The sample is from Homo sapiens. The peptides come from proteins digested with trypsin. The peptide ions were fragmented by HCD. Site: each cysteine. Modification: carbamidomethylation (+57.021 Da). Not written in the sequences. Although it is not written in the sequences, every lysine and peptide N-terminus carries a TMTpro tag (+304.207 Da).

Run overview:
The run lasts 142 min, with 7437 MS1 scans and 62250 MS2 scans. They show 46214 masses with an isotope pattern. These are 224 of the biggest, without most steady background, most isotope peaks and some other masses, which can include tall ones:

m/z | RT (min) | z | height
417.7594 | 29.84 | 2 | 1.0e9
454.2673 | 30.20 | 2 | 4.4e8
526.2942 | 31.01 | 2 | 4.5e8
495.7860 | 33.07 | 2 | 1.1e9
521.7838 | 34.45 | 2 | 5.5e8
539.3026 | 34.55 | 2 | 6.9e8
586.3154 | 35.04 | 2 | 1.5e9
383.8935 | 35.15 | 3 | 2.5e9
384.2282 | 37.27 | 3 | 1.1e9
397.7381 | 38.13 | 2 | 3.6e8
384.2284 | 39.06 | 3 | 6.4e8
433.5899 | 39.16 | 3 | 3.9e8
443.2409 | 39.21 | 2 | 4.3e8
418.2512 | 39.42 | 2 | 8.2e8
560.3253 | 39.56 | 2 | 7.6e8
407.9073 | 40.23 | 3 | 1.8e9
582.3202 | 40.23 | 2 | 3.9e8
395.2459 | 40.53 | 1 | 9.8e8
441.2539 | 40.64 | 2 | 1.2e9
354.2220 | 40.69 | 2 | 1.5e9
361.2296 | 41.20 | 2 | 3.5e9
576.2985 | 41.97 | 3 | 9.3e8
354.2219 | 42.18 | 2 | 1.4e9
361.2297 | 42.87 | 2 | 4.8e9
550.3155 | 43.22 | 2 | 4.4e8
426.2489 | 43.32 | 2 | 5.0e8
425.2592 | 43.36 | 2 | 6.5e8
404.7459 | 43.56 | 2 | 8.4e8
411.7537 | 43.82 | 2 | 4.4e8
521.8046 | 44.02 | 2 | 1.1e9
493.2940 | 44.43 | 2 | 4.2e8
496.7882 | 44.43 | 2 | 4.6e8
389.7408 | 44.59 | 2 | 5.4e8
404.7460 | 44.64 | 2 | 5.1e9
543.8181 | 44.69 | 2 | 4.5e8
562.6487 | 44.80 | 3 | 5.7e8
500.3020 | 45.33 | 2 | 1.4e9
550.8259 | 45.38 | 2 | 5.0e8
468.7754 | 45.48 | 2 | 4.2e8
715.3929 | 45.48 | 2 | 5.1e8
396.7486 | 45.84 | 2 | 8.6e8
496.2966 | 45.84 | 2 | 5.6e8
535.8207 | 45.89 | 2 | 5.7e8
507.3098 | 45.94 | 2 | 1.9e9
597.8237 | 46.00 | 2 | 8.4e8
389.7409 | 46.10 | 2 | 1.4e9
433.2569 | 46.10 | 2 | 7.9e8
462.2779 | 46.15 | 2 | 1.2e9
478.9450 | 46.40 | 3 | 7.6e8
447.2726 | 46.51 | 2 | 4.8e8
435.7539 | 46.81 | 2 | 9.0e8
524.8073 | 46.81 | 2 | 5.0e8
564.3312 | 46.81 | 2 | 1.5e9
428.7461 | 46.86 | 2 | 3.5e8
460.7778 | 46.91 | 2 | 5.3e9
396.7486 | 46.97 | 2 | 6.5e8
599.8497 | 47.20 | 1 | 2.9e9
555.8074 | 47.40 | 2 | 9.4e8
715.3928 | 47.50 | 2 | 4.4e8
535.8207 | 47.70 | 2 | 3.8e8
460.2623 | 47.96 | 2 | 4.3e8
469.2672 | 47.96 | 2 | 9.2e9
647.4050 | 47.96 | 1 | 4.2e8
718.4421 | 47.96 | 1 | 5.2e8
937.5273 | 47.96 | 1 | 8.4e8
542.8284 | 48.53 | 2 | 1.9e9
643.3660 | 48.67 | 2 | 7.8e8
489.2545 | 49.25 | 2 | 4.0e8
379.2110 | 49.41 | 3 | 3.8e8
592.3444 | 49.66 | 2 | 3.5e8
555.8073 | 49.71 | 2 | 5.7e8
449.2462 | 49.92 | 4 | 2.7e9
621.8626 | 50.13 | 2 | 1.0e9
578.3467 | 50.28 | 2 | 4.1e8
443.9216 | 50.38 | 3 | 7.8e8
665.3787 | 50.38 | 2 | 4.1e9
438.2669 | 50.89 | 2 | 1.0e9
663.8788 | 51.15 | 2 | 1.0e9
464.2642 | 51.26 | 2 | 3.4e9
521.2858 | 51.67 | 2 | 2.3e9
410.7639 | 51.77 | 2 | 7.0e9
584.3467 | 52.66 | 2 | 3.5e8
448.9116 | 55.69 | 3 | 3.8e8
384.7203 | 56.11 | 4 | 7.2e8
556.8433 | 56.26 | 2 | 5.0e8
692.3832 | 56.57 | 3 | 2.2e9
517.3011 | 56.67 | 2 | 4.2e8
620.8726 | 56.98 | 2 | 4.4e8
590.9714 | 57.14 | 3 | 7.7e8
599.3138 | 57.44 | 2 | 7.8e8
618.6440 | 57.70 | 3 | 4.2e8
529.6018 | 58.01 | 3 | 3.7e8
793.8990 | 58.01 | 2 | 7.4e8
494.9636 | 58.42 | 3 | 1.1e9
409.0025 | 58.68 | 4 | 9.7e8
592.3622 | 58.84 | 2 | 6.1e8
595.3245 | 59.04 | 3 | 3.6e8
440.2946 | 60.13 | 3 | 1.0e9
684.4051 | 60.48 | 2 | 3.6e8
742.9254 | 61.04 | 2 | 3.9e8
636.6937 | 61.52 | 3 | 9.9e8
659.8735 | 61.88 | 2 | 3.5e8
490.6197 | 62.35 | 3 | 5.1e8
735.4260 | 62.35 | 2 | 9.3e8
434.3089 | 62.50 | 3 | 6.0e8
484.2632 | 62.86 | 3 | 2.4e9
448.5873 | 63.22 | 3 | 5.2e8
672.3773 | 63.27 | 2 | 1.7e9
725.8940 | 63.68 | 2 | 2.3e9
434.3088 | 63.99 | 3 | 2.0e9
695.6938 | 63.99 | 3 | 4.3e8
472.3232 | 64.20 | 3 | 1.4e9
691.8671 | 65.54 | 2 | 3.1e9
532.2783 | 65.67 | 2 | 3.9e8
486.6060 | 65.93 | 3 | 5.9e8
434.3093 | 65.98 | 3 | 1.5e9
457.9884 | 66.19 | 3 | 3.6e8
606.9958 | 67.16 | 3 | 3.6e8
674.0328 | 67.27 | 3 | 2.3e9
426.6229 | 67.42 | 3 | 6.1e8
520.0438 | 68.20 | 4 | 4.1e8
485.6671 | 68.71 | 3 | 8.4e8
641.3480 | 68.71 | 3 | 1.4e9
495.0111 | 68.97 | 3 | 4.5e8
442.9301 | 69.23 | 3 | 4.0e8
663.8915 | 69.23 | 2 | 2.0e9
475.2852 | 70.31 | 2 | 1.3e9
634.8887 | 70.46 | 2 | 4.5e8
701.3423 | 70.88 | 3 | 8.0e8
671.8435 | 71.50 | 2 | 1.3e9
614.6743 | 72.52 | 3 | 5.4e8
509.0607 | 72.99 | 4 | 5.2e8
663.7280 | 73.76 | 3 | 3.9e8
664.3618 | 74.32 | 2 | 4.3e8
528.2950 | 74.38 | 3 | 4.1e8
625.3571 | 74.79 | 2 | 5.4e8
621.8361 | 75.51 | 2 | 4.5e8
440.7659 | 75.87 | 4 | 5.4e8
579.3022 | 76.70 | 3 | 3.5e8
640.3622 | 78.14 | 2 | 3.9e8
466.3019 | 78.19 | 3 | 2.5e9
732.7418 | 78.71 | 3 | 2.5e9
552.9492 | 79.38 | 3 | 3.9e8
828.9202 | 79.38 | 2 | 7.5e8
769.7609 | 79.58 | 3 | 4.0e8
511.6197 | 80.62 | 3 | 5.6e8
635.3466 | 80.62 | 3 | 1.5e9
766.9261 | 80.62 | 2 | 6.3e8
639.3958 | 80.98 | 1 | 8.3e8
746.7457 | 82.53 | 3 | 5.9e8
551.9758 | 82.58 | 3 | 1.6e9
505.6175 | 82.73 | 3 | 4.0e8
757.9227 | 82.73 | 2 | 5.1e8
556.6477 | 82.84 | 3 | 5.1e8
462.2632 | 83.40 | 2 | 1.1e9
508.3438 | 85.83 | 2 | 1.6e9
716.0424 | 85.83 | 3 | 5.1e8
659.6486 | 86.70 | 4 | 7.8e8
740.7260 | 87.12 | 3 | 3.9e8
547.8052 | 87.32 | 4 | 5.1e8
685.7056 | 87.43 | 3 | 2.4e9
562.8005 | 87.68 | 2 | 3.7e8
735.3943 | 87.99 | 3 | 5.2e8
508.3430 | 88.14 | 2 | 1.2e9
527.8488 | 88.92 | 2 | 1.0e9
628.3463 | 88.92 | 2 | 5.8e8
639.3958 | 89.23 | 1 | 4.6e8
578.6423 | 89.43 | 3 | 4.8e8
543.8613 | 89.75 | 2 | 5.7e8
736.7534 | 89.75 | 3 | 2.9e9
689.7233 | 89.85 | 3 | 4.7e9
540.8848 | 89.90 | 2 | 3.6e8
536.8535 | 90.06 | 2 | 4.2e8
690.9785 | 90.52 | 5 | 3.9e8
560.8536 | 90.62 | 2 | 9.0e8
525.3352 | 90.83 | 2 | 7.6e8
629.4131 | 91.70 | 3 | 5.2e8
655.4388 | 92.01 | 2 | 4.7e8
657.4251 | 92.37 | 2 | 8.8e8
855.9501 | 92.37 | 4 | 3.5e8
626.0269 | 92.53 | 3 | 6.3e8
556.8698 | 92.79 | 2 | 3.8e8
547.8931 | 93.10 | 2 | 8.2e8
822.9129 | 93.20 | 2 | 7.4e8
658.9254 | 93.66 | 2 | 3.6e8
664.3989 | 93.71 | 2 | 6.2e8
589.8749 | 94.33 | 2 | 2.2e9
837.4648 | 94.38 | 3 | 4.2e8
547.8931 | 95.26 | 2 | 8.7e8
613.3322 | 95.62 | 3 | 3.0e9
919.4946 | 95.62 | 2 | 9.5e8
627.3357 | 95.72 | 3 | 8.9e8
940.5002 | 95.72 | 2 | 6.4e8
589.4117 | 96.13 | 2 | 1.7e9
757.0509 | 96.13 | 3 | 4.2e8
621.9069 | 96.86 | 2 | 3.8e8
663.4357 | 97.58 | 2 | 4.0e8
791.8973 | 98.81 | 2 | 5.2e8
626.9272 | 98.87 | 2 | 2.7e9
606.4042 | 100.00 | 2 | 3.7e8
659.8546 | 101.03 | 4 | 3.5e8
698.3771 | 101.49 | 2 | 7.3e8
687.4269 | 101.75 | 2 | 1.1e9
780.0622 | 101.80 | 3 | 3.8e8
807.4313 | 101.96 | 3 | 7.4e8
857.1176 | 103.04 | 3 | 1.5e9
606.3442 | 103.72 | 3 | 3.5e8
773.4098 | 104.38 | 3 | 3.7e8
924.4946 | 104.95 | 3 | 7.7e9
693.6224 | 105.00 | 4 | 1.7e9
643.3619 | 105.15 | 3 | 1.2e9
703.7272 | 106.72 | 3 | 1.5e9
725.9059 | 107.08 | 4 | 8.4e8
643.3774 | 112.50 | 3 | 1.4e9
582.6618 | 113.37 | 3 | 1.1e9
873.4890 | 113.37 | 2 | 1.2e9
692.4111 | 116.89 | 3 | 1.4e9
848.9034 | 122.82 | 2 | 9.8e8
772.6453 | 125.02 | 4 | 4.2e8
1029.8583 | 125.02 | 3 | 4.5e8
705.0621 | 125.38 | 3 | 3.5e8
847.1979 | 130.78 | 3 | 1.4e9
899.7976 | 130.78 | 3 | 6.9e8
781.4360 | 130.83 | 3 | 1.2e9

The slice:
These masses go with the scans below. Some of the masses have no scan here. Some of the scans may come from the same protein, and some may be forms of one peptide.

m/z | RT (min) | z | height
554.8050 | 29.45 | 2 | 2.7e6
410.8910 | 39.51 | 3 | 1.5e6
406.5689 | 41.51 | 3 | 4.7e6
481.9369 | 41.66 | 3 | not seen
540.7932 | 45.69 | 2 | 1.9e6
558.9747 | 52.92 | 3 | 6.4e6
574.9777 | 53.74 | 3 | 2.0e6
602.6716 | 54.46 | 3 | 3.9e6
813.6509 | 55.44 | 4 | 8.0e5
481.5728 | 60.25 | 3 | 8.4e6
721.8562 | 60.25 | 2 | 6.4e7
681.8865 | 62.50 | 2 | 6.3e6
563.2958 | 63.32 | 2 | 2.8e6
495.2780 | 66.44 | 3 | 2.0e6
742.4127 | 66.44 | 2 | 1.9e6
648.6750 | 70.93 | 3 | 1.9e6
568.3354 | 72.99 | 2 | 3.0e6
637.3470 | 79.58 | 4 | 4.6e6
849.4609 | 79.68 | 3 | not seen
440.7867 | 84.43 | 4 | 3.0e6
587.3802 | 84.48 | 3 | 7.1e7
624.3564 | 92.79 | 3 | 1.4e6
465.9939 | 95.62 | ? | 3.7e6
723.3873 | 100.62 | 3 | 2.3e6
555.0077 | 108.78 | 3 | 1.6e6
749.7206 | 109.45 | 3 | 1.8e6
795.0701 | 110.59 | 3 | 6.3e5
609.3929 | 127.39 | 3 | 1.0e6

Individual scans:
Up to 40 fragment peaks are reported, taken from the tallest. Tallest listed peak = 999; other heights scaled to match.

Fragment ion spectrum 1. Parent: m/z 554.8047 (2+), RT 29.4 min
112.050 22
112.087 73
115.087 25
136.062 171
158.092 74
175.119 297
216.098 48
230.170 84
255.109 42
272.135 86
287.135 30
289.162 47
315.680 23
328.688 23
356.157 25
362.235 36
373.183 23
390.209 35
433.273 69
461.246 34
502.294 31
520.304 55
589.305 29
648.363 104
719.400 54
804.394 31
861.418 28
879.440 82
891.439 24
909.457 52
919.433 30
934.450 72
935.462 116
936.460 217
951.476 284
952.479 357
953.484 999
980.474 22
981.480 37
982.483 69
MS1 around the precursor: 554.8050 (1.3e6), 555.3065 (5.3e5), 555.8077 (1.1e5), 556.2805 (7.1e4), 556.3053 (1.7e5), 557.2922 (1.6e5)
Interpreted peaks:
y1	175.119
b4	648.363
y2-17	272.135
y1-17	158.092
Imm-R-17	112.087
b2	433.273
b3	520.304
b5	719.400
y2	289.162
b1	362.235
y3	390.209
y4	461.246
b3-18	502.294
int. ASQ	287.135
y5	589.305
y3-17	373.183
Peptide: GASQATNR [high]
Source protein: Rho guanine nucleotide exchange factor 17 (ARHGEF17, Q96PE2)

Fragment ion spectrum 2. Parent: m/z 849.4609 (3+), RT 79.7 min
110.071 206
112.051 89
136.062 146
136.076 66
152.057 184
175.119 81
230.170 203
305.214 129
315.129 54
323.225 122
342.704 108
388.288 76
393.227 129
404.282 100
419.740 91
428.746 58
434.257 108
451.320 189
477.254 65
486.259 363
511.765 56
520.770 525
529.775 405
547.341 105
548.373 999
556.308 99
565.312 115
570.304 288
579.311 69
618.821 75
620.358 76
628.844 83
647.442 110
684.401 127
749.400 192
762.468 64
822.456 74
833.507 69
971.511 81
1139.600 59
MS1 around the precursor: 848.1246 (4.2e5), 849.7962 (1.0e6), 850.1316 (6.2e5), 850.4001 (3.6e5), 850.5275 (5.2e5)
Interpreted peaks:
y2	548.373
b7-18^2+	520.770
b7^2+	529.775
b6^2+	486.259
b8-18^2+	570.304
Imm-H	110.071
y1	451.320
b4^2+	393.227
intact tag	305.214
b3	684.401
y3	647.442
b3^2+	342.704
b1	434.257
b2	547.341
b5-18^2+	419.740
b9^2+	628.844
b6	971.511
b8^2+	579.311
y5	833.507
b6-18^2+	477.254
y4	762.468
b8-18	1139.600
b5^2+	428.746
int. QAD	315.129
Peptide: ELHTADSVVNGSAQADVPK [high]
Source protein: Protein KTI12 homolog (KTI12, Q96EK9)

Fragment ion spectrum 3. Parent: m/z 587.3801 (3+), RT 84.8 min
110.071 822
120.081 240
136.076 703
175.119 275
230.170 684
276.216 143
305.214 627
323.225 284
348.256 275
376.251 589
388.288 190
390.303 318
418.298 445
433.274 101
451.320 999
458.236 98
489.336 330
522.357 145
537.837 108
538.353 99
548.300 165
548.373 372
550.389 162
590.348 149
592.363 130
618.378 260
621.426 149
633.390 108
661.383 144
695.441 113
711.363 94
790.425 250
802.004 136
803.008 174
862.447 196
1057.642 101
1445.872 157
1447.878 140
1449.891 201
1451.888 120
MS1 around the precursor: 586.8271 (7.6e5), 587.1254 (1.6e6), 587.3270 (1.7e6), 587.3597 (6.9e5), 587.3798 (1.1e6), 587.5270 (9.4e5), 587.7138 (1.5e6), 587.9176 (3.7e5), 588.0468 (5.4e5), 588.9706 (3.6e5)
Interpreted peaks:
y1	451.320
intact tag	305.214
b1	418.298
y2	548.373
a1	390.303
Imm-F	120.081
y3	695.441
b3	633.390
Peptide: LSQKFPK [high]
Source protein: Albumin (ALB, P02769, Bos taurus), a common contaminant

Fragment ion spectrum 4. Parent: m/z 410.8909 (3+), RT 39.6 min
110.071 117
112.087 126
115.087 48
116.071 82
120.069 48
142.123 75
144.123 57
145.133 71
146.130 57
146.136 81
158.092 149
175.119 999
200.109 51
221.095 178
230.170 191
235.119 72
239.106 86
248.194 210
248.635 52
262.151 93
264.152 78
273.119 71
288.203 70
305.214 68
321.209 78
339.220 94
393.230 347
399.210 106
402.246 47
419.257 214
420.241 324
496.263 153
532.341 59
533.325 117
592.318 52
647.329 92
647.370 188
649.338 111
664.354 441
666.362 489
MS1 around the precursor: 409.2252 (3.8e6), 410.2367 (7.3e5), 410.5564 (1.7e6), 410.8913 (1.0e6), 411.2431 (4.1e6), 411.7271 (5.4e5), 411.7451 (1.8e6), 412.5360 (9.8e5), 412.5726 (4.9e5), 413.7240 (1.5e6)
Interpreted peaks:
y1	175.119
b1	420.241
b3	647.370
y4	496.263
y1-17	158.092
Imm-R-17	112.087
Imm-H	110.071
b2	533.325
y3	399.210
y2	262.151
intact tag	305.214
y4^2+	248.635
y3^2+	200.109
Peptide: DLNSPHSR selected as M+1 [high]
Source protein: Phosphatidylinositol 4,5-bisphosphate 3-kinase catalytic subunit alpha isoform (PIK3CA, P42336)

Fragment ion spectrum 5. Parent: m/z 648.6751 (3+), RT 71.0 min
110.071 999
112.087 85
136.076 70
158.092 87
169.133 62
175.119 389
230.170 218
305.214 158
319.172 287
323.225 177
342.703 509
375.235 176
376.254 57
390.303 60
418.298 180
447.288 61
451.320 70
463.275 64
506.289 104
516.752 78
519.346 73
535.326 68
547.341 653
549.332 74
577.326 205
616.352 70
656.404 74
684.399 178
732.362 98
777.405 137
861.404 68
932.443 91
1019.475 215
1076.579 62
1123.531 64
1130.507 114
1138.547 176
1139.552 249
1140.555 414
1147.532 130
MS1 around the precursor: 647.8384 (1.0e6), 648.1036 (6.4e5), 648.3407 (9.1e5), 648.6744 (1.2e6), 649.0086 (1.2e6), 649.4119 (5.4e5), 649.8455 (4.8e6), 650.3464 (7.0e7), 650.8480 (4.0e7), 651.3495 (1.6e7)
Interpreted peaks:
Imm-H	110.071
b2	547.341
b3^2+	342.703
y1	175.119
y9	1019.475
b1	418.298
b3	684.399
y3	375.235
intact tag	305.214
y10	1147.532
y10-17	1130.507
y6	732.362
y8	932.443
y1-17	158.092
Imm-R-17	112.087
a3	656.404
a2	519.346
y7	861.404
b5^2+	463.275
a1	390.303
Peptide: LEHLQSAENQDSLR [high]
Source protein: Stonin-1 (STON1, Q9Y6Q2)

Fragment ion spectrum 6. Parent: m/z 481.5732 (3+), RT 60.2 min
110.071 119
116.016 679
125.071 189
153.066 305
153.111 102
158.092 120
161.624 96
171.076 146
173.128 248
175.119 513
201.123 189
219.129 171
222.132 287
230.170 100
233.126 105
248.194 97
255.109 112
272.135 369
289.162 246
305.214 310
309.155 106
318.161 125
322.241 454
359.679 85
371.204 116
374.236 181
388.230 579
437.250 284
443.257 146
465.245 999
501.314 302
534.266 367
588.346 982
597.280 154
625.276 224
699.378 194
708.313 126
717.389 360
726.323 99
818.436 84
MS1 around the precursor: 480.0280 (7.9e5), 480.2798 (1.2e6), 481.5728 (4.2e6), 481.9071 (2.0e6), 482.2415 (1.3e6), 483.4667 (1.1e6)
Interpreted peaks:
b1	465.245
y5	588.346
y3	388.230
y1	175.119
y2-17	272.135
y6	717.389
intact tag	305.214
y4	501.314
a1	437.250
int. SL-28	173.128
y2	289.162
b2	625.276
y6-18	699.378
int. SL	201.123
a2	597.280
b3-18	708.313
y1-17	158.092
y3-17	371.204
b3	726.323
y7	818.436
Peptide: CCTESLVNR [high]
Source protein: Albumin (ALB, P02769, Bos taurus), a common contaminant

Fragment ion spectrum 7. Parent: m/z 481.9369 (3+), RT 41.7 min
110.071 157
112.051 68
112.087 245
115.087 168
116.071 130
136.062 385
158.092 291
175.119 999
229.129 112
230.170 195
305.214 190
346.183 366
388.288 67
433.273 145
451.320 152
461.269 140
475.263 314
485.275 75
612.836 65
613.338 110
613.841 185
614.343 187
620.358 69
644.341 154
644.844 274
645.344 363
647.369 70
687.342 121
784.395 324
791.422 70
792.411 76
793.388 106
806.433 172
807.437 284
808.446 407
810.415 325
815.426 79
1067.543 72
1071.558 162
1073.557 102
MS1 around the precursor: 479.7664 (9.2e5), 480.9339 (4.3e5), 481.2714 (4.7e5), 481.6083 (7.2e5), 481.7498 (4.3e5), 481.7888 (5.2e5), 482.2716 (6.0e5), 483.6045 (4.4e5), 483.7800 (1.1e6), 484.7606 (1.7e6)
Interpreted peaks:
y1	175.119
y8	784.395
y5	475.263
y1-17	158.092
Imm-R-17	112.087
intact tag	305.214
b1	433.273
y7	687.342
y2-17	229.129
b6^2+	485.275
Peptide: QARPPDASAAR [high]
Source protein: Protein Wiz (WIZ, O95785)

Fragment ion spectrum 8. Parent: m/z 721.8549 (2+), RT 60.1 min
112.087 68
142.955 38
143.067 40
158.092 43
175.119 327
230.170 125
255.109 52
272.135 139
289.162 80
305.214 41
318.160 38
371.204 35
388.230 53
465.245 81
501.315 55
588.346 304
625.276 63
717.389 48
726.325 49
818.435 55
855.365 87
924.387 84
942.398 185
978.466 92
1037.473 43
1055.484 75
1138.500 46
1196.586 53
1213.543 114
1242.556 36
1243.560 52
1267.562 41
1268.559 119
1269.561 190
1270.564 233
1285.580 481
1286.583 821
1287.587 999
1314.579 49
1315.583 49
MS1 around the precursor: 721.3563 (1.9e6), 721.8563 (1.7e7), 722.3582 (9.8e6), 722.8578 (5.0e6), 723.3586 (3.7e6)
The same neutral mass as scan 6, in a different charge state and at about the same time. The peaks in common include that scan's b3, y1, y2, y3, y4, y5, y6 and y7.
Interpreted peaks:
y1	175.119
y5	588.346
b5	942.398
y2-17	272.135
y8	978.466
b4	855.365
b5-18	924.387
b1	465.245
y2	289.162
b6	1055.484
Imm-R-17	112.087
b2	625.276
y4	501.315
y7	818.435
y3	388.230
b3	726.325
y6	717.389
y1-17	158.092
b6-18	1037.473
intact tag	305.214
y3-17	371.204
Peptide: CCTESLVNR [high]
Source protein: Albumin (ALB, P02769, Bos taurus), a common contaminant

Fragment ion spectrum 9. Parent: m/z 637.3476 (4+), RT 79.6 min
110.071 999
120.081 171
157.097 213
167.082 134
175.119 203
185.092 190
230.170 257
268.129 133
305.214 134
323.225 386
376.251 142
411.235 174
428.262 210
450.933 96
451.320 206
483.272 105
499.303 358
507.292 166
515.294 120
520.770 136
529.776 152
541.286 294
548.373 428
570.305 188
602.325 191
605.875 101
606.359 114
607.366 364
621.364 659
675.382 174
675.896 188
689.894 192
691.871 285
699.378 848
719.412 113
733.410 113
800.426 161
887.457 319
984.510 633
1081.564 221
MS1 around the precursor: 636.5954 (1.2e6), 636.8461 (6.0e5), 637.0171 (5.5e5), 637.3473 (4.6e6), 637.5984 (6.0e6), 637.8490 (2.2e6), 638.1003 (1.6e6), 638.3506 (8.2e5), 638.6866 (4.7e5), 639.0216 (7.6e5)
Same neutral mass as scan 2, at another charge and at about the same time. Shared peaks include scan 2's b7^2+, y1 and y2.
Interpreted peaks:
Imm-H	110.071
y2	548.373
y1	451.320
b8-18^2+	570.305
b7^2+	529.776
b7-18^2+	520.770
intact tag	305.214
Peptide: ELHTADSVVNGSAQADVPK [low]
Source protein: Protein KTI12 homolog (KTI12, Q96EK9), if the peptide is right

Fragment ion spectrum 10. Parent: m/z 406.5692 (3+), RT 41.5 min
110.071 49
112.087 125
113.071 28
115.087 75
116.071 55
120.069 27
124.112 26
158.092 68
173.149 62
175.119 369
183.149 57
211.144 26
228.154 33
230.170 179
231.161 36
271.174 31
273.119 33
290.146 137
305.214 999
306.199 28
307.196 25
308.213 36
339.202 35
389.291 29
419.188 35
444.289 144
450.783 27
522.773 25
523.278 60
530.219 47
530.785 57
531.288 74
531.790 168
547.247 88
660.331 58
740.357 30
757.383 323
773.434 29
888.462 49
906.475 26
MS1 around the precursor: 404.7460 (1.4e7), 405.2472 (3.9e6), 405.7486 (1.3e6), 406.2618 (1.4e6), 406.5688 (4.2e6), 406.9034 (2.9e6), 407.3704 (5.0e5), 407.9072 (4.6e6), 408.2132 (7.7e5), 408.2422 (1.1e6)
Interpreted peaks:
intact tag	305.214
y1	175.119
y6	757.383
y2	290.146
Imm-R-17	112.087
y4	547.247
y1-17	158.092
y5	660.331
y4-17	530.219
b1^2+	231.161
y3	419.188
int. PLQ	339.202
y2-17	273.119
b2-17^2+	271.174
y6-17	740.357
Peptide: RPLQEDR [high]
Source protein: Protein Wiz (WIZ, O95785)

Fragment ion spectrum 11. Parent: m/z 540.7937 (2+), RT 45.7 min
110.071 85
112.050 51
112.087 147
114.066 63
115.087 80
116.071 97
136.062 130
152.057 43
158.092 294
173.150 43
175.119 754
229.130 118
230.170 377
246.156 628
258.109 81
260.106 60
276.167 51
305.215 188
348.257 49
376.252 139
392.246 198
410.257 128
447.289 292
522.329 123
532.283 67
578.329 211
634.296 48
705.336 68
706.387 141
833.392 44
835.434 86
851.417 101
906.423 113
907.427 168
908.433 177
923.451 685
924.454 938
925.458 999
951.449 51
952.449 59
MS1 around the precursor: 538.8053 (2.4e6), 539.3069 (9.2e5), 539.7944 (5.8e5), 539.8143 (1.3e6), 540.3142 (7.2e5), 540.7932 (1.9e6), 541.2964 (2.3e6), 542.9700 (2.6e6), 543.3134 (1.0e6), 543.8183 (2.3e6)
Interpreted peaks:
y1	175.119
y2	246.156
y1-17	158.092
b2	447.289
b3	578.329
intact tag	305.215
Imm-R-17	112.087
b4	706.387
b1	376.252
y2-17	229.130
b5	835.434
y6	705.336
precursor-17^2+	532.283
a1	348.257
y5	634.296
Peptide: AAMQEAR [high]
Source protein: Epididymis-specific alpha-mannosidase (MAN2B2, Q9Y2E5)

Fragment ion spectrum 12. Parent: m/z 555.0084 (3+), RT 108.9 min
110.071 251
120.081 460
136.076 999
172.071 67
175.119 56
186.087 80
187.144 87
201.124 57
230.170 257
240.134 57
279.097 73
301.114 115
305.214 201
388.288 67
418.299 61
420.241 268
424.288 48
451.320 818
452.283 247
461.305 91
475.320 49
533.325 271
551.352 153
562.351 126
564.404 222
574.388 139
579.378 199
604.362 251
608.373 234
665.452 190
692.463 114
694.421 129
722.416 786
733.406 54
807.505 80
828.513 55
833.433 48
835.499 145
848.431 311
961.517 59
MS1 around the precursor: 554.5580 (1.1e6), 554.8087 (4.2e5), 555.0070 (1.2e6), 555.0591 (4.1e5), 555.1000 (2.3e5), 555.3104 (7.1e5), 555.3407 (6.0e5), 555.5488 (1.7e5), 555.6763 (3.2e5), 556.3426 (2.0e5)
Interpreted peaks:
Imm-Y	136.076
y1	451.320
b4	722.416
Imm-F	120.081
b1	452.283
b3	608.373
y2	564.404
intact tag	305.214
y3	665.452
b2	551.352
b5	835.499
a4	694.421
a5	807.505
int. GN	172.071
y4	828.513
a1	424.288
Peptide: FVGNIYTLK [high]
Source protein: Protein Wiz (WIZ, O95785)

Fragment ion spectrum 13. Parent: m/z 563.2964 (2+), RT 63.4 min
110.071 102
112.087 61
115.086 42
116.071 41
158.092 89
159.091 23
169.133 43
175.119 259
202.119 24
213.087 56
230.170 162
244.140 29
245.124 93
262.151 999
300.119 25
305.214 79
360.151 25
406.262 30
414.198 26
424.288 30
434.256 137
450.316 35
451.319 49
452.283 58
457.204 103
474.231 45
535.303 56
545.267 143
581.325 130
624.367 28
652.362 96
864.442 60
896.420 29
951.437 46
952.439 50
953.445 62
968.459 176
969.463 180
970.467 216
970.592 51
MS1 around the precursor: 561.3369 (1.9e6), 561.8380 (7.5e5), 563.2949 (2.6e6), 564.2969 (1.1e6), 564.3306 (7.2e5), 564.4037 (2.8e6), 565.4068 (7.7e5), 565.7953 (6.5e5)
Interpreted peaks:
y2	262.151
y1	175.119
y5	545.267
b2	581.325
y4-17	457.204
b3	652.362
y2-17	245.124
y1-17	158.092
intact tag	305.214
Imm-R-17	112.087
b5	864.442
b1	452.283
int. PD	213.087
y4	474.231
a1	424.288
y2-18	244.140
a3	624.367
y3-17	360.151
int. PDS	300.119
Peptide: FEAPDSR [high]
Source protein: Protein KTI12 homolog (KTI12, Q96EK9)

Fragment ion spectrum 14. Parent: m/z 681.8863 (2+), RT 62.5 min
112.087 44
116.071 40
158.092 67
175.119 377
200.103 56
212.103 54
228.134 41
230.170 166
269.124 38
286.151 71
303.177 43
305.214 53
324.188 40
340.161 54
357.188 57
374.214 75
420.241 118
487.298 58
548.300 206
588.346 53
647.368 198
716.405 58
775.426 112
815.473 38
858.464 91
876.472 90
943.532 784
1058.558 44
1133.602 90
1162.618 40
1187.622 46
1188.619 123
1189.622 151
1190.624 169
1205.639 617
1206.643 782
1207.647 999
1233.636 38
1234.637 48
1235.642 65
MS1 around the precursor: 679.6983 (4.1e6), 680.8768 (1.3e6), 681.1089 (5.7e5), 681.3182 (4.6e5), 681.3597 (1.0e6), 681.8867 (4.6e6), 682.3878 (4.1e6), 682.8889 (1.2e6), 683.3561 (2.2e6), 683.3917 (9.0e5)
Interpreted peaks:
y9	943.532
y1	175.119
b3	548.300
b4	647.368
b1	420.241
b5	775.426
b6-18	858.464
b6	876.472
y3	374.214
y2-17	286.151
y1-17	158.092
y6	716.405
y4	487.298
y3-17	357.188
intact tag	305.214
y5	588.346
Imm-R-17	112.087
y2	303.177
int. GAV	228.134
y7	815.473
Peptide: N(+0.98)GAVQTIAQR [high]
Source protein: Small ribosomal subunit protein uS5m (MRPS5, P82675)

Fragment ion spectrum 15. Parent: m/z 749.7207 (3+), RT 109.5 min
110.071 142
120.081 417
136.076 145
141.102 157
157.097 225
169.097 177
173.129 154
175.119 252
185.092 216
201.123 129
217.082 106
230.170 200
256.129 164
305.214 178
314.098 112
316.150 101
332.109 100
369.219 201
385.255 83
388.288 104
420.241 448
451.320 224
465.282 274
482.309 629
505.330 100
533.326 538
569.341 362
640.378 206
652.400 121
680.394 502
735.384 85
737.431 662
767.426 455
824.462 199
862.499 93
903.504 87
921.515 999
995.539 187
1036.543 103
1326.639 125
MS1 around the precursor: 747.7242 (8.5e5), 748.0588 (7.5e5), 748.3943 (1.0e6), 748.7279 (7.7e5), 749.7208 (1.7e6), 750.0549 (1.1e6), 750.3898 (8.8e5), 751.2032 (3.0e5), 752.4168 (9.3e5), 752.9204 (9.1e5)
Interpreted peaks:
y9	921.515
y7	737.431
y4	482.309
b2	533.326
b3	680.394
b4	767.426
b1	420.241
Imm-F	120.081
y5	569.341
y4-17	465.282
y1	175.119
int. PS-28	157.097
int. PS	185.092
y6	640.378
y7^2+	369.219
y8	824.462
b6	995.539
intact tag	305.214
int. PA	169.097
int. SPA	256.129
int. PA-28	141.102
int. SL-28	173.129
int. SL	201.123
b9	1326.639
a3	652.400
int. DSE-18	314.098
int. SE	217.082
y10	1036.543
int. SLD	316.150
int. DSE	332.109
a2	505.330
b5-18	862.499
y9-18	903.504
y3	385.255
Peptide: DLFSLDSEDPSPASPPLR [high]
Source protein: PAXIP1-associated glutamate-rich protein 1 (PAGR1, Q9BTK6)

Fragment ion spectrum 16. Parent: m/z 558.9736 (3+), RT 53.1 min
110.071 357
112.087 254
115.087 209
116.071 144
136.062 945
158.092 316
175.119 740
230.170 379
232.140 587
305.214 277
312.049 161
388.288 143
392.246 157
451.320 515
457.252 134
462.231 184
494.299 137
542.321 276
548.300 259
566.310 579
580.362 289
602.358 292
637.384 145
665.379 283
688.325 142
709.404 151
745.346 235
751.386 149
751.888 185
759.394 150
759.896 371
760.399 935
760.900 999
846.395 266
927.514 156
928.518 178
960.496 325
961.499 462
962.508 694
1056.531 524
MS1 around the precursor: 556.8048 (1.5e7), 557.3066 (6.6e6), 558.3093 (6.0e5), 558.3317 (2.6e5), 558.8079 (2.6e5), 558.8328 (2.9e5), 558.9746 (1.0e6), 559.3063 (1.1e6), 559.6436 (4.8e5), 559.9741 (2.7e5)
Interpreted peaks:
y1	175.119
y2	232.140
y10	1056.531
y1-17	158.092
b3-17	602.358
intact tag	305.214
y8	846.395
Imm-R-17	112.087
y7	745.346
y4	462.231
b1	392.246
y6	688.325
b7^2+	494.299
Peptide: SARPLTGPETEGR [high]
Source protein: Rho guanine nucleotide exchange factor 17 (ARHGEF17, Q96PE2)

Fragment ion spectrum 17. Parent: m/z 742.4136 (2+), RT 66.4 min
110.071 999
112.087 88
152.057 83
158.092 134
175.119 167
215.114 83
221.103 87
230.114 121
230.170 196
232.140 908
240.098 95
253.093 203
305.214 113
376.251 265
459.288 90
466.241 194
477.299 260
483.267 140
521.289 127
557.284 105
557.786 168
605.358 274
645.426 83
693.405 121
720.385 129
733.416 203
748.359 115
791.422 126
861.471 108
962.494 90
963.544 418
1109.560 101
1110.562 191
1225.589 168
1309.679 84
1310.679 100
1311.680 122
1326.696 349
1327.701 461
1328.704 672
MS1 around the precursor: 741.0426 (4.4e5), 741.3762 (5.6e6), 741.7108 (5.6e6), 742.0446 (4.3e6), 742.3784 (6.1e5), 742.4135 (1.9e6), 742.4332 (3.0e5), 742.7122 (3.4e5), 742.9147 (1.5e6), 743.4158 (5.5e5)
Interpreted peaks:
y10	963.544
y5-17	466.241
y1	175.119
y5	483.267
y1-17	158.092
b4	720.385
b2	521.289
b5	791.422
y7	693.405
intact tag	305.214
Imm-R-17	112.087
Peptide: TDAQAPLPGGPR [fairly high]
Source protein: Solute carrier family 67 member A1 (SLC67A1, Q96BI1)
Another precursor seems to contribute: ATQQQHDFTLTQTADGR [z=3] - y2 232.140, b2 477.299, b3 605.358, b4 733.416, y7 748.359, b5 861.471, y9 962.494, y10 1109.560

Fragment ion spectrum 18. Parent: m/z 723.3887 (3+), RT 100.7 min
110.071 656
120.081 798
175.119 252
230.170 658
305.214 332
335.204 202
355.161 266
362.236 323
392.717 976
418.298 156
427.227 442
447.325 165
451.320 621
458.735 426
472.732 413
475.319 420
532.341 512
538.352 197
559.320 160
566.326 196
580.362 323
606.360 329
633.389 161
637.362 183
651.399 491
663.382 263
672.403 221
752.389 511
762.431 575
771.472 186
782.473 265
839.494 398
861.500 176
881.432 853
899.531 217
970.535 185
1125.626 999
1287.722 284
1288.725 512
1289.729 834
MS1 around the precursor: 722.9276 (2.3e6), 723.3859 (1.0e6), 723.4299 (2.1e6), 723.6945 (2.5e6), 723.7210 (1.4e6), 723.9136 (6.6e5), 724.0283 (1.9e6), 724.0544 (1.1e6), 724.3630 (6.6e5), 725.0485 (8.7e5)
Interpreted peaks:
y10	1125.626
b4^2+	392.717
Imm-H	110.071
b2	532.341
b5^2+	472.732
intact tag	305.214
int. PEQ	355.161
y1	175.119
y6	672.403
y8	899.531
b3^2+	335.204
y7	771.472
y5	559.320
b1	418.298
Peptide: INHDCVPEQVIAEAIR [high]
Source protein: Phosphatidylinositol 4,5-bisphosphate 3-kinase catalytic subunit alpha isoform (PIK3CA, P42336)
Another precursor seems to contribute: GLMGPFSK [z=2] - y1 451.320, b2 475.319, y2 538.352, b3 606.360, b4 663.382, y4 782.473, y5 839.494, y6 970.535

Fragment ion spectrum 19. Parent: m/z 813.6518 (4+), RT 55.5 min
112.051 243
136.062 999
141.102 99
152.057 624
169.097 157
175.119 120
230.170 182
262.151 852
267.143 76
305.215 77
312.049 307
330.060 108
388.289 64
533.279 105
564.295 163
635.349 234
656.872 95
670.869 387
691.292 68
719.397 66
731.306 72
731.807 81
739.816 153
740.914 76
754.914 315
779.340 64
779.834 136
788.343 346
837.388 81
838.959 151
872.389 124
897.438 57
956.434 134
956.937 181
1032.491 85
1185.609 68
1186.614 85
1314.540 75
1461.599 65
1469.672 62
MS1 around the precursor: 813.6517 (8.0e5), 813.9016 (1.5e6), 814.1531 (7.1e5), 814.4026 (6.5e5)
Interpreted peaks:
y2	262.151
b8^2+	670.869
y15^2+	788.343
b10^2+	754.914
b7^2+	635.349
y19^2+ 13C	956.937
b3	564.295
int. AP	169.097
y14^2+	739.816
b12^2+	838.959
y15-17^2+	779.834
y19^2+	956.434
y17^2+	872.389
y1	175.119
y4	533.279
int. AP-28	141.102
y14-17^2+ 13C	731.807
b6	837.388
intact tag	305.215
y4^2+	267.143
y14-17^2+	731.306
b20-17^2+	1185.609
y13^2+	691.292
b9^2+	719.397
y14-17	1461.599
y15-18^2+	779.340
Peptide: SGDGSEKAPAPAPPPSGSTSCGDRDSR [fairly high]
Source protein: Splicing factor, arginine/serine-rich 19 (SCAF1, Q9H7N4)

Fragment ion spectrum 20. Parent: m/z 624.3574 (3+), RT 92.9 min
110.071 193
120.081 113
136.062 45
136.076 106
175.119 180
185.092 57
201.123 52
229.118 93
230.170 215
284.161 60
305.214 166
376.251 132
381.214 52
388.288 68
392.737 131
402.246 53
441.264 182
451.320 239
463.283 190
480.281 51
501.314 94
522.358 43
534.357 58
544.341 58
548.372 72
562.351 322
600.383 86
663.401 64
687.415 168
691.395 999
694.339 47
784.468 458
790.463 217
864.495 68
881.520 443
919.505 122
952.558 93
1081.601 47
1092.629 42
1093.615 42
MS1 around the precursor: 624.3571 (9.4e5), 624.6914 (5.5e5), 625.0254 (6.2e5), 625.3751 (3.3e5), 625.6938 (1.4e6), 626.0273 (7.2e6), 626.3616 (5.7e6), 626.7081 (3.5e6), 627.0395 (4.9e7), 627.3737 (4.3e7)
Interpreted peaks:
b4	691.395
y7	784.468
y8	881.520
b3	562.351
b5	790.463
b2	463.283
y8^2+	441.264
y1	175.119
y6	687.415
intact tag	305.214
b1	376.251
y7^2+	392.737
b6	919.505
y4	501.314
y9	952.558
int. VE	229.118
y5	600.383
y8-17	864.495
a4	663.401
int. PSV	284.161
a3	534.357
b3-18	544.341
int. PS	185.092
y3	402.246
int. VE-28	201.123
int. PPSV	381.214
int. PPSVV	480.281
y10	1081.601
Peptide: ASVEVEAPPSVVLNR [high]
Source protein: StAR-related lipid transfer protein 13 (STARD13, Q9Y3M8)

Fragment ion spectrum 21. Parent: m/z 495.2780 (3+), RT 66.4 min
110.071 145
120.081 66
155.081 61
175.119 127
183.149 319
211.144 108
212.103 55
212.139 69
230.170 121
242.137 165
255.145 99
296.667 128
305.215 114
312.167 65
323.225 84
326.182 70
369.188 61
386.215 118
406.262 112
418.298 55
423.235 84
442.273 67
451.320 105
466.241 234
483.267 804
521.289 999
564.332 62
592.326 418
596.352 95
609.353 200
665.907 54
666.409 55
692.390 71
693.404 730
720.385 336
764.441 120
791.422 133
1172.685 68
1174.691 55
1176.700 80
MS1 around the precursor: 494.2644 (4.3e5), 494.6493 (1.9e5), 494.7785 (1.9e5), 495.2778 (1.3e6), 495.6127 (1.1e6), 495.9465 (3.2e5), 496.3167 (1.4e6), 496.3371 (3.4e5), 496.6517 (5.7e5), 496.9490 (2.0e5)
The same neutral mass as scan 17, at another charge and at about the same time. Shared peaks include scan 17's b2, b4, b5, y1, y5 and y7.
Interpreted peaks:
b2	521.289
y5	483.267
y7	693.404
b3	592.326
b4	720.385
int. PL-28	183.149
y5-17	466.241
y5^2+	242.137
b5	791.422
y1	175.119
y8	764.441
y4	386.215
intact tag	305.215
b1	406.262
int. PL	211.144
y2-17	255.145
y6	596.352
a4	692.390
y3-17	312.167
a3	564.332
y4-17	369.188
int. PG	155.081
int. PGG	212.103
Peptide: TDAQAPLPGGPR [high]
Source protein: Solute carrier family 67 member A1 (SLC67A1, Q96BI1)

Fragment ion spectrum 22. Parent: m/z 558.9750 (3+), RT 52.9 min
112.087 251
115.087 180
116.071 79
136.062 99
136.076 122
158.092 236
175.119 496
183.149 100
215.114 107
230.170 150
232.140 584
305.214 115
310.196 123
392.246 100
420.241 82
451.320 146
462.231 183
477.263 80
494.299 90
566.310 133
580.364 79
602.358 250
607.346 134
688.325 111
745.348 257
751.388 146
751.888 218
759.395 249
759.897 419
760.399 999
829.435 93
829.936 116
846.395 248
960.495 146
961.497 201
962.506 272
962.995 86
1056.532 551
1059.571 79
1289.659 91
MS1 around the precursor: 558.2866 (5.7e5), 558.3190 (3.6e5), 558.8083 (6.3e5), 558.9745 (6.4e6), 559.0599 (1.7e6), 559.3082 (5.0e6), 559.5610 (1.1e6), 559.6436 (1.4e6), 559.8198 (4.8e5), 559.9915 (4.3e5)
The same precursor as scan 16 and at about the same time. The peaks in common include scan 16's b7^2+, y1, y2, y4, y6, y7, y8 and y10.
Interpreted peaks:
y2	232.140
y10	1056.532
y1	175.119
y7	745.348
Imm-R-17	112.087
b3-17	602.358
y8	846.395
y1-17	158.092
y4	462.231
b9^2+	607.346
b3^2+	310.196
intact tag	305.214
y6	688.325
y2-17	215.114
b1	392.246
b7^2+	494.299
Peptide: SARPLTGPETEGR [high]
Source protein: Rho guanine nucleotide exchange factor 17 (ARHGEF17, Q96PE2)

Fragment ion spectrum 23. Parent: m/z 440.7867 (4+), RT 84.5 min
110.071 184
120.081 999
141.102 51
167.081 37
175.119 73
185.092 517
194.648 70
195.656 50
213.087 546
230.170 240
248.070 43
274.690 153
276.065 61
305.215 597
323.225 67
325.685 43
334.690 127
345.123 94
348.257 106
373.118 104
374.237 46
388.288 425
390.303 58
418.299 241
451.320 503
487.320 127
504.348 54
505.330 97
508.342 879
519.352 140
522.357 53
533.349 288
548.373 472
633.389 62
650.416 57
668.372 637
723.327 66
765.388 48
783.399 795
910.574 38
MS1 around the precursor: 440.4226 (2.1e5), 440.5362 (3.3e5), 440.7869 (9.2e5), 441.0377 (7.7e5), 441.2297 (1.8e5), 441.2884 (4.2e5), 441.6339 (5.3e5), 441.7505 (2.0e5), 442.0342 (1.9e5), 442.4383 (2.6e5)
Same neutral mass as scan 3, in a different charge state and at about the same time. Recurring here: scan 3's b1, b3, y1 and y2.
Interpreted peaks:
Imm-F	120.081
intact tag	305.215
y1	451.320
y2	548.373
b4^2+	533.349
b1	418.299
y2^2+	274.690
b2-18	487.320
b2	505.330
b3	633.389
a1	390.303
Peptide: LSQKFPK [high]
Source protein: Albumin (ALB, P02769, Bos taurus), a common contaminant

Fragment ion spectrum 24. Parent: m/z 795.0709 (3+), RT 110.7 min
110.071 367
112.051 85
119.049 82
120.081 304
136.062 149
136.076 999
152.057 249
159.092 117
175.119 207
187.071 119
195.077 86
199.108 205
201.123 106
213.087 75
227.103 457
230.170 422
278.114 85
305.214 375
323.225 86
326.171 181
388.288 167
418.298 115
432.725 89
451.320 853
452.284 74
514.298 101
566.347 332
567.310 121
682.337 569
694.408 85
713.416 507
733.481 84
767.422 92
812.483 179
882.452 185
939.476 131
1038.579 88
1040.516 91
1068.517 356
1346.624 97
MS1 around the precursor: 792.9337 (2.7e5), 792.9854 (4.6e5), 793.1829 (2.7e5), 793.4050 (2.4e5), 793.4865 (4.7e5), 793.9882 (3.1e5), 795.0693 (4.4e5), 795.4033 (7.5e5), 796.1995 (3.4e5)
Interpreted peaks:
Imm-Y	136.076
y1	451.320
b3	682.337
y3	713.416
int. PE	227.103
intact tag	305.214
b7	1068.517
y2	566.347
Imm-F	120.081
int. PE-28	199.108
b5	882.452
int. PEV	326.171
y4	812.483
b6	939.476
b2	567.310
int. GE	187.071
int. LS	201.123
a7	1040.516
y6	1038.579
int. YN	278.114
b1	452.284
Peptide: FDDLSGEYNPEVFDK [high]
Source protein: Ribosomal RNA processing protein 36 homolog (RRP36, Q96EU6)

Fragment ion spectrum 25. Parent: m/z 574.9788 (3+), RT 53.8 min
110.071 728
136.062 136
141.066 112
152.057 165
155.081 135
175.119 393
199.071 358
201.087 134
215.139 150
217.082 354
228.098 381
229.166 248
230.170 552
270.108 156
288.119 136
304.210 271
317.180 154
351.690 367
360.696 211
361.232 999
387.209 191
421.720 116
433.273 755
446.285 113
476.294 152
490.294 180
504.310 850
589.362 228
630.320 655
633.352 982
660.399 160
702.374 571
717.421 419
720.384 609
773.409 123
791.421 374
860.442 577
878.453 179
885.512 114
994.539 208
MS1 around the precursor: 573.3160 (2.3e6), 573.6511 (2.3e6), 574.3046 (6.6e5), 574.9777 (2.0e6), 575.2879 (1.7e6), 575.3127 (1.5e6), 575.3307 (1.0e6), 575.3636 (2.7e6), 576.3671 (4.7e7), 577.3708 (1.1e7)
Interpreted peaks:
b2	433.273
Imm-H	110.071
y6	630.320
b6	717.421
y1	175.119
b4	589.362
b3	490.294
b5	660.399
b8	885.512
Peptide: GAGVAGPAAHPGVSDR [high]
Source protein: Glucoside xylosyltransferase 1 (GXYLT1, Q4G148)

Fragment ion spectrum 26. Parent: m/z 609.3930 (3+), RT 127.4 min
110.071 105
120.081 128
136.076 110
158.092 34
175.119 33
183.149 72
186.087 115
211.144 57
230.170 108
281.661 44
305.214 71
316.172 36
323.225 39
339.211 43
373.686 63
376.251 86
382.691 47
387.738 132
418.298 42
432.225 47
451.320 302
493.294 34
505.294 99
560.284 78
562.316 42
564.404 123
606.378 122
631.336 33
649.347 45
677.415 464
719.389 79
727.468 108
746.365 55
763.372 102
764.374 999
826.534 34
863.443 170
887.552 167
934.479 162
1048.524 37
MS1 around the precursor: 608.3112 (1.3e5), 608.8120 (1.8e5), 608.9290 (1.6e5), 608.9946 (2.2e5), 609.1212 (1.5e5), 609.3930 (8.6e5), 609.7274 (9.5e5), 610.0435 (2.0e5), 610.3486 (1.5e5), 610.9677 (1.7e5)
Interpreted peaks:
b4	677.415
y1	451.320
b6	887.552
y2	564.404
b3	606.378
Imm-Y	136.076
y3	727.468
intact tag	305.214
y4	826.534
b2	493.294
Peptide: TSLAPIIVYIK [high]
Source protein: Voltage-dependent L-type calcium channel subunit beta-1 (CACNB1, Q02641)

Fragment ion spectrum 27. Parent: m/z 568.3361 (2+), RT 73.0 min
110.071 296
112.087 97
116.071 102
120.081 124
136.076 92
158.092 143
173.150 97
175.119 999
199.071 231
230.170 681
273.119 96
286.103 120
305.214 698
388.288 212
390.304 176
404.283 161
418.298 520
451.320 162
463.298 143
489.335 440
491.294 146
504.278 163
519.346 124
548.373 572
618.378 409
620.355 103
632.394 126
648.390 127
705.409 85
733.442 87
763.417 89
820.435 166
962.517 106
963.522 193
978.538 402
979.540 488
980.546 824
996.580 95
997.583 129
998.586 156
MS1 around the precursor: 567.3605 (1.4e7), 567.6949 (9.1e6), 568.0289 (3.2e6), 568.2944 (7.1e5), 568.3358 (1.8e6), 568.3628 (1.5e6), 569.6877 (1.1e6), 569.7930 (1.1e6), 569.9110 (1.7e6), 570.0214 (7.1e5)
Interpreted peaks:
y1	175.119
intact tag	305.214
y4	504.278
b1	404.283
y1-17	158.092
b3	632.394
Imm-R-17	112.087
y2-17	273.119
b4	733.442
Peptide: VVETLDR [fairly high]
Source protein: StAR-related lipid transfer protein 13 (STARD13, Q9Y3M8)

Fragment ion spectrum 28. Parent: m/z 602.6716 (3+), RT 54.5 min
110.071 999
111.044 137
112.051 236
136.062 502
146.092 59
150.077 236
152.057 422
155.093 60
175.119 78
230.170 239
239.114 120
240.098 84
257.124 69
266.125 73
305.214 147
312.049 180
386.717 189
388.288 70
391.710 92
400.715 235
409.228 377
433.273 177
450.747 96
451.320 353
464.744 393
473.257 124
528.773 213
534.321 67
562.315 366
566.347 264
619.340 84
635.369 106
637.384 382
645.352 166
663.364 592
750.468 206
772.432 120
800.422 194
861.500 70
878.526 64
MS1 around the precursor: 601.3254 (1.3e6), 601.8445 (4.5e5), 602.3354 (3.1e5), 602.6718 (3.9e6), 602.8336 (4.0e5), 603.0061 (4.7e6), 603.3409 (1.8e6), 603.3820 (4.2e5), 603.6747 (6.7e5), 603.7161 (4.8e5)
Interpreted peaks:
Imm-H	110.071
b3	663.364
b5^2+	464.744
y3	637.384
b2	562.315
y1	451.320
y2	566.347
b4^2+	400.715
b6^2+	528.773
y4	750.468
b4	800.422
b1	433.273
b3-18	645.352
intact tag	305.214
int. TH	239.114
a4	772.432
a3	635.369
b4-18^2+	391.710
int. HQ	266.125
y5-17	861.500
int. QQ	257.124
a2	534.321
y5	878.526
Peptide: QETHQQLADK [high]
Source protein: Small ribosomal subunit protein uS5m (MRPS5, P82675)

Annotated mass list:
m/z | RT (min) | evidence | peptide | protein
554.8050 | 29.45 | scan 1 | GASQATNR | ARHGEF17
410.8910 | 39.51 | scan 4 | DLNSPHSR selected as M+1 | PIK3CA
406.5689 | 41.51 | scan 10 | RPLQEDR | WIZ
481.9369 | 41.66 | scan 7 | QARPPDASAAR | WIZ
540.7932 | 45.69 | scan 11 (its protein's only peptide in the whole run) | AAMQEAR | MAN2B2 (rests on one peptide)
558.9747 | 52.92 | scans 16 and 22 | SARPLTGPETEGR | ARHGEF17
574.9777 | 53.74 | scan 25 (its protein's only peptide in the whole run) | GAGVAGPAAHPGVSDR | GXYLT1 (rests on one peptide)
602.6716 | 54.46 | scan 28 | QETHQQLADK | MRPS5
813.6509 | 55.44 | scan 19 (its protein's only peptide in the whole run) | SGDGSEKAPAPAPPPSGSTSCGDRDSR | SCAF1 (rests on one peptide)
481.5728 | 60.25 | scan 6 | CCTESLVNR | ALB of Bos taurus, a contaminant
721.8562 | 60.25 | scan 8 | CCTESLVNR | ALB of Bos taurus, a contaminant
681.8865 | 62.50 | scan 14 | N(+0.98)GAVQTIAQR | MRPS5
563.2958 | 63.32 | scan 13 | FEAPDSR | KTI12
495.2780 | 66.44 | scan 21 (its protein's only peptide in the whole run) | TDAQAPLPGGPR | SLC67A1 (rests on one peptide)
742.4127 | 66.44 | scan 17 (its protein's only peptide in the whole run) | TDAQAPLPGGPR | SLC67A1 (rests on one peptide)
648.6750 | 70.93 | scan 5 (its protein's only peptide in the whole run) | LEHLQSAENQDSLR | STON1 (rests on one peptide)
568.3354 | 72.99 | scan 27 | VVETLDR | STARD13
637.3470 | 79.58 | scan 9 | ELHTADSVVNGSAQADVPK (uncertain) | KTI12, if the peptide is right
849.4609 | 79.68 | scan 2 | ELHTADSVVNGSAQADVPK | KTI12
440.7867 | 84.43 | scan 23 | LSQKFPK | ALB of Bos taurus, a contaminant
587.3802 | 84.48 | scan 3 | LSQKFPK | ALB of Bos taurus, a contaminant
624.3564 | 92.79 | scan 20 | ASVEVEAPPSVVLNR | STARD13
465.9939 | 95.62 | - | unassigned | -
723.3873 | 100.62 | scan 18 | INHDCVPEQVIAEAIR | PIK3CA
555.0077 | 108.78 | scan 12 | FVGNIYTLK | WIZ
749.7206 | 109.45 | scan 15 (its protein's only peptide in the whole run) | DLFSLDSEDPSPASPPLR | PAGR1 (rests on one peptide)
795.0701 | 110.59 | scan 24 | FDDLSGEYNPEVFDK | RRP36
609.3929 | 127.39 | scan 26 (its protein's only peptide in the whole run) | TSLAPIIVYIK | CACNB1 (rests on one peptide)

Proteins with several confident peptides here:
- Scans 1, 16 and 22: 2 peptides of Rho guanine nucleotide exchange factor 17 (ARHGEF17, Q96PE2). These scans cover residues 184-196 and 1363-1370 of its 2063 residues.
- Scans 2 and 13: 2 peptides of Protein KTI12 homolog (KTI12, Q96EK9). These scans cover residues 154-172 and 216-222 of its 354 residues. Scan 9 may belong here too.
- Scans 3, 6, 8 and 23: 2 peptides of Albumin (ALB, P02769, Bos taurus), a common contaminant. These scans cover residues 242-248 and 499-507 of its 607 residues.
- Scans 4 and 18: 2 peptides of Phosphatidylinositol 4,5-bisphosphate 3-kinase catalytic subunit alpha isoform (PIK3CA, P42336). These scans cover residues 155-162 and 211-226 of its 1068 residues.
- Scans 7, 10 and 12: 3 peptides of Protein Wiz (WIZ, O95785). These scans cover residues 1357-1363, 1539-1549 and 1589-1597 of its 1651 residues.
- Scans 14 and 28: 2 peptides of Small ribosomal subunit protein uS5m (MRPS5, P82675). These scans cover residues 151-160 and 356-365 of its 430 residues.
- Scans 20 and 27: 2 peptides of StAR-related lipid transfer protein 13 (STARD13, Q9Y3M8). These scans cover residues 955-969 and 986-992 of its 1113 residues.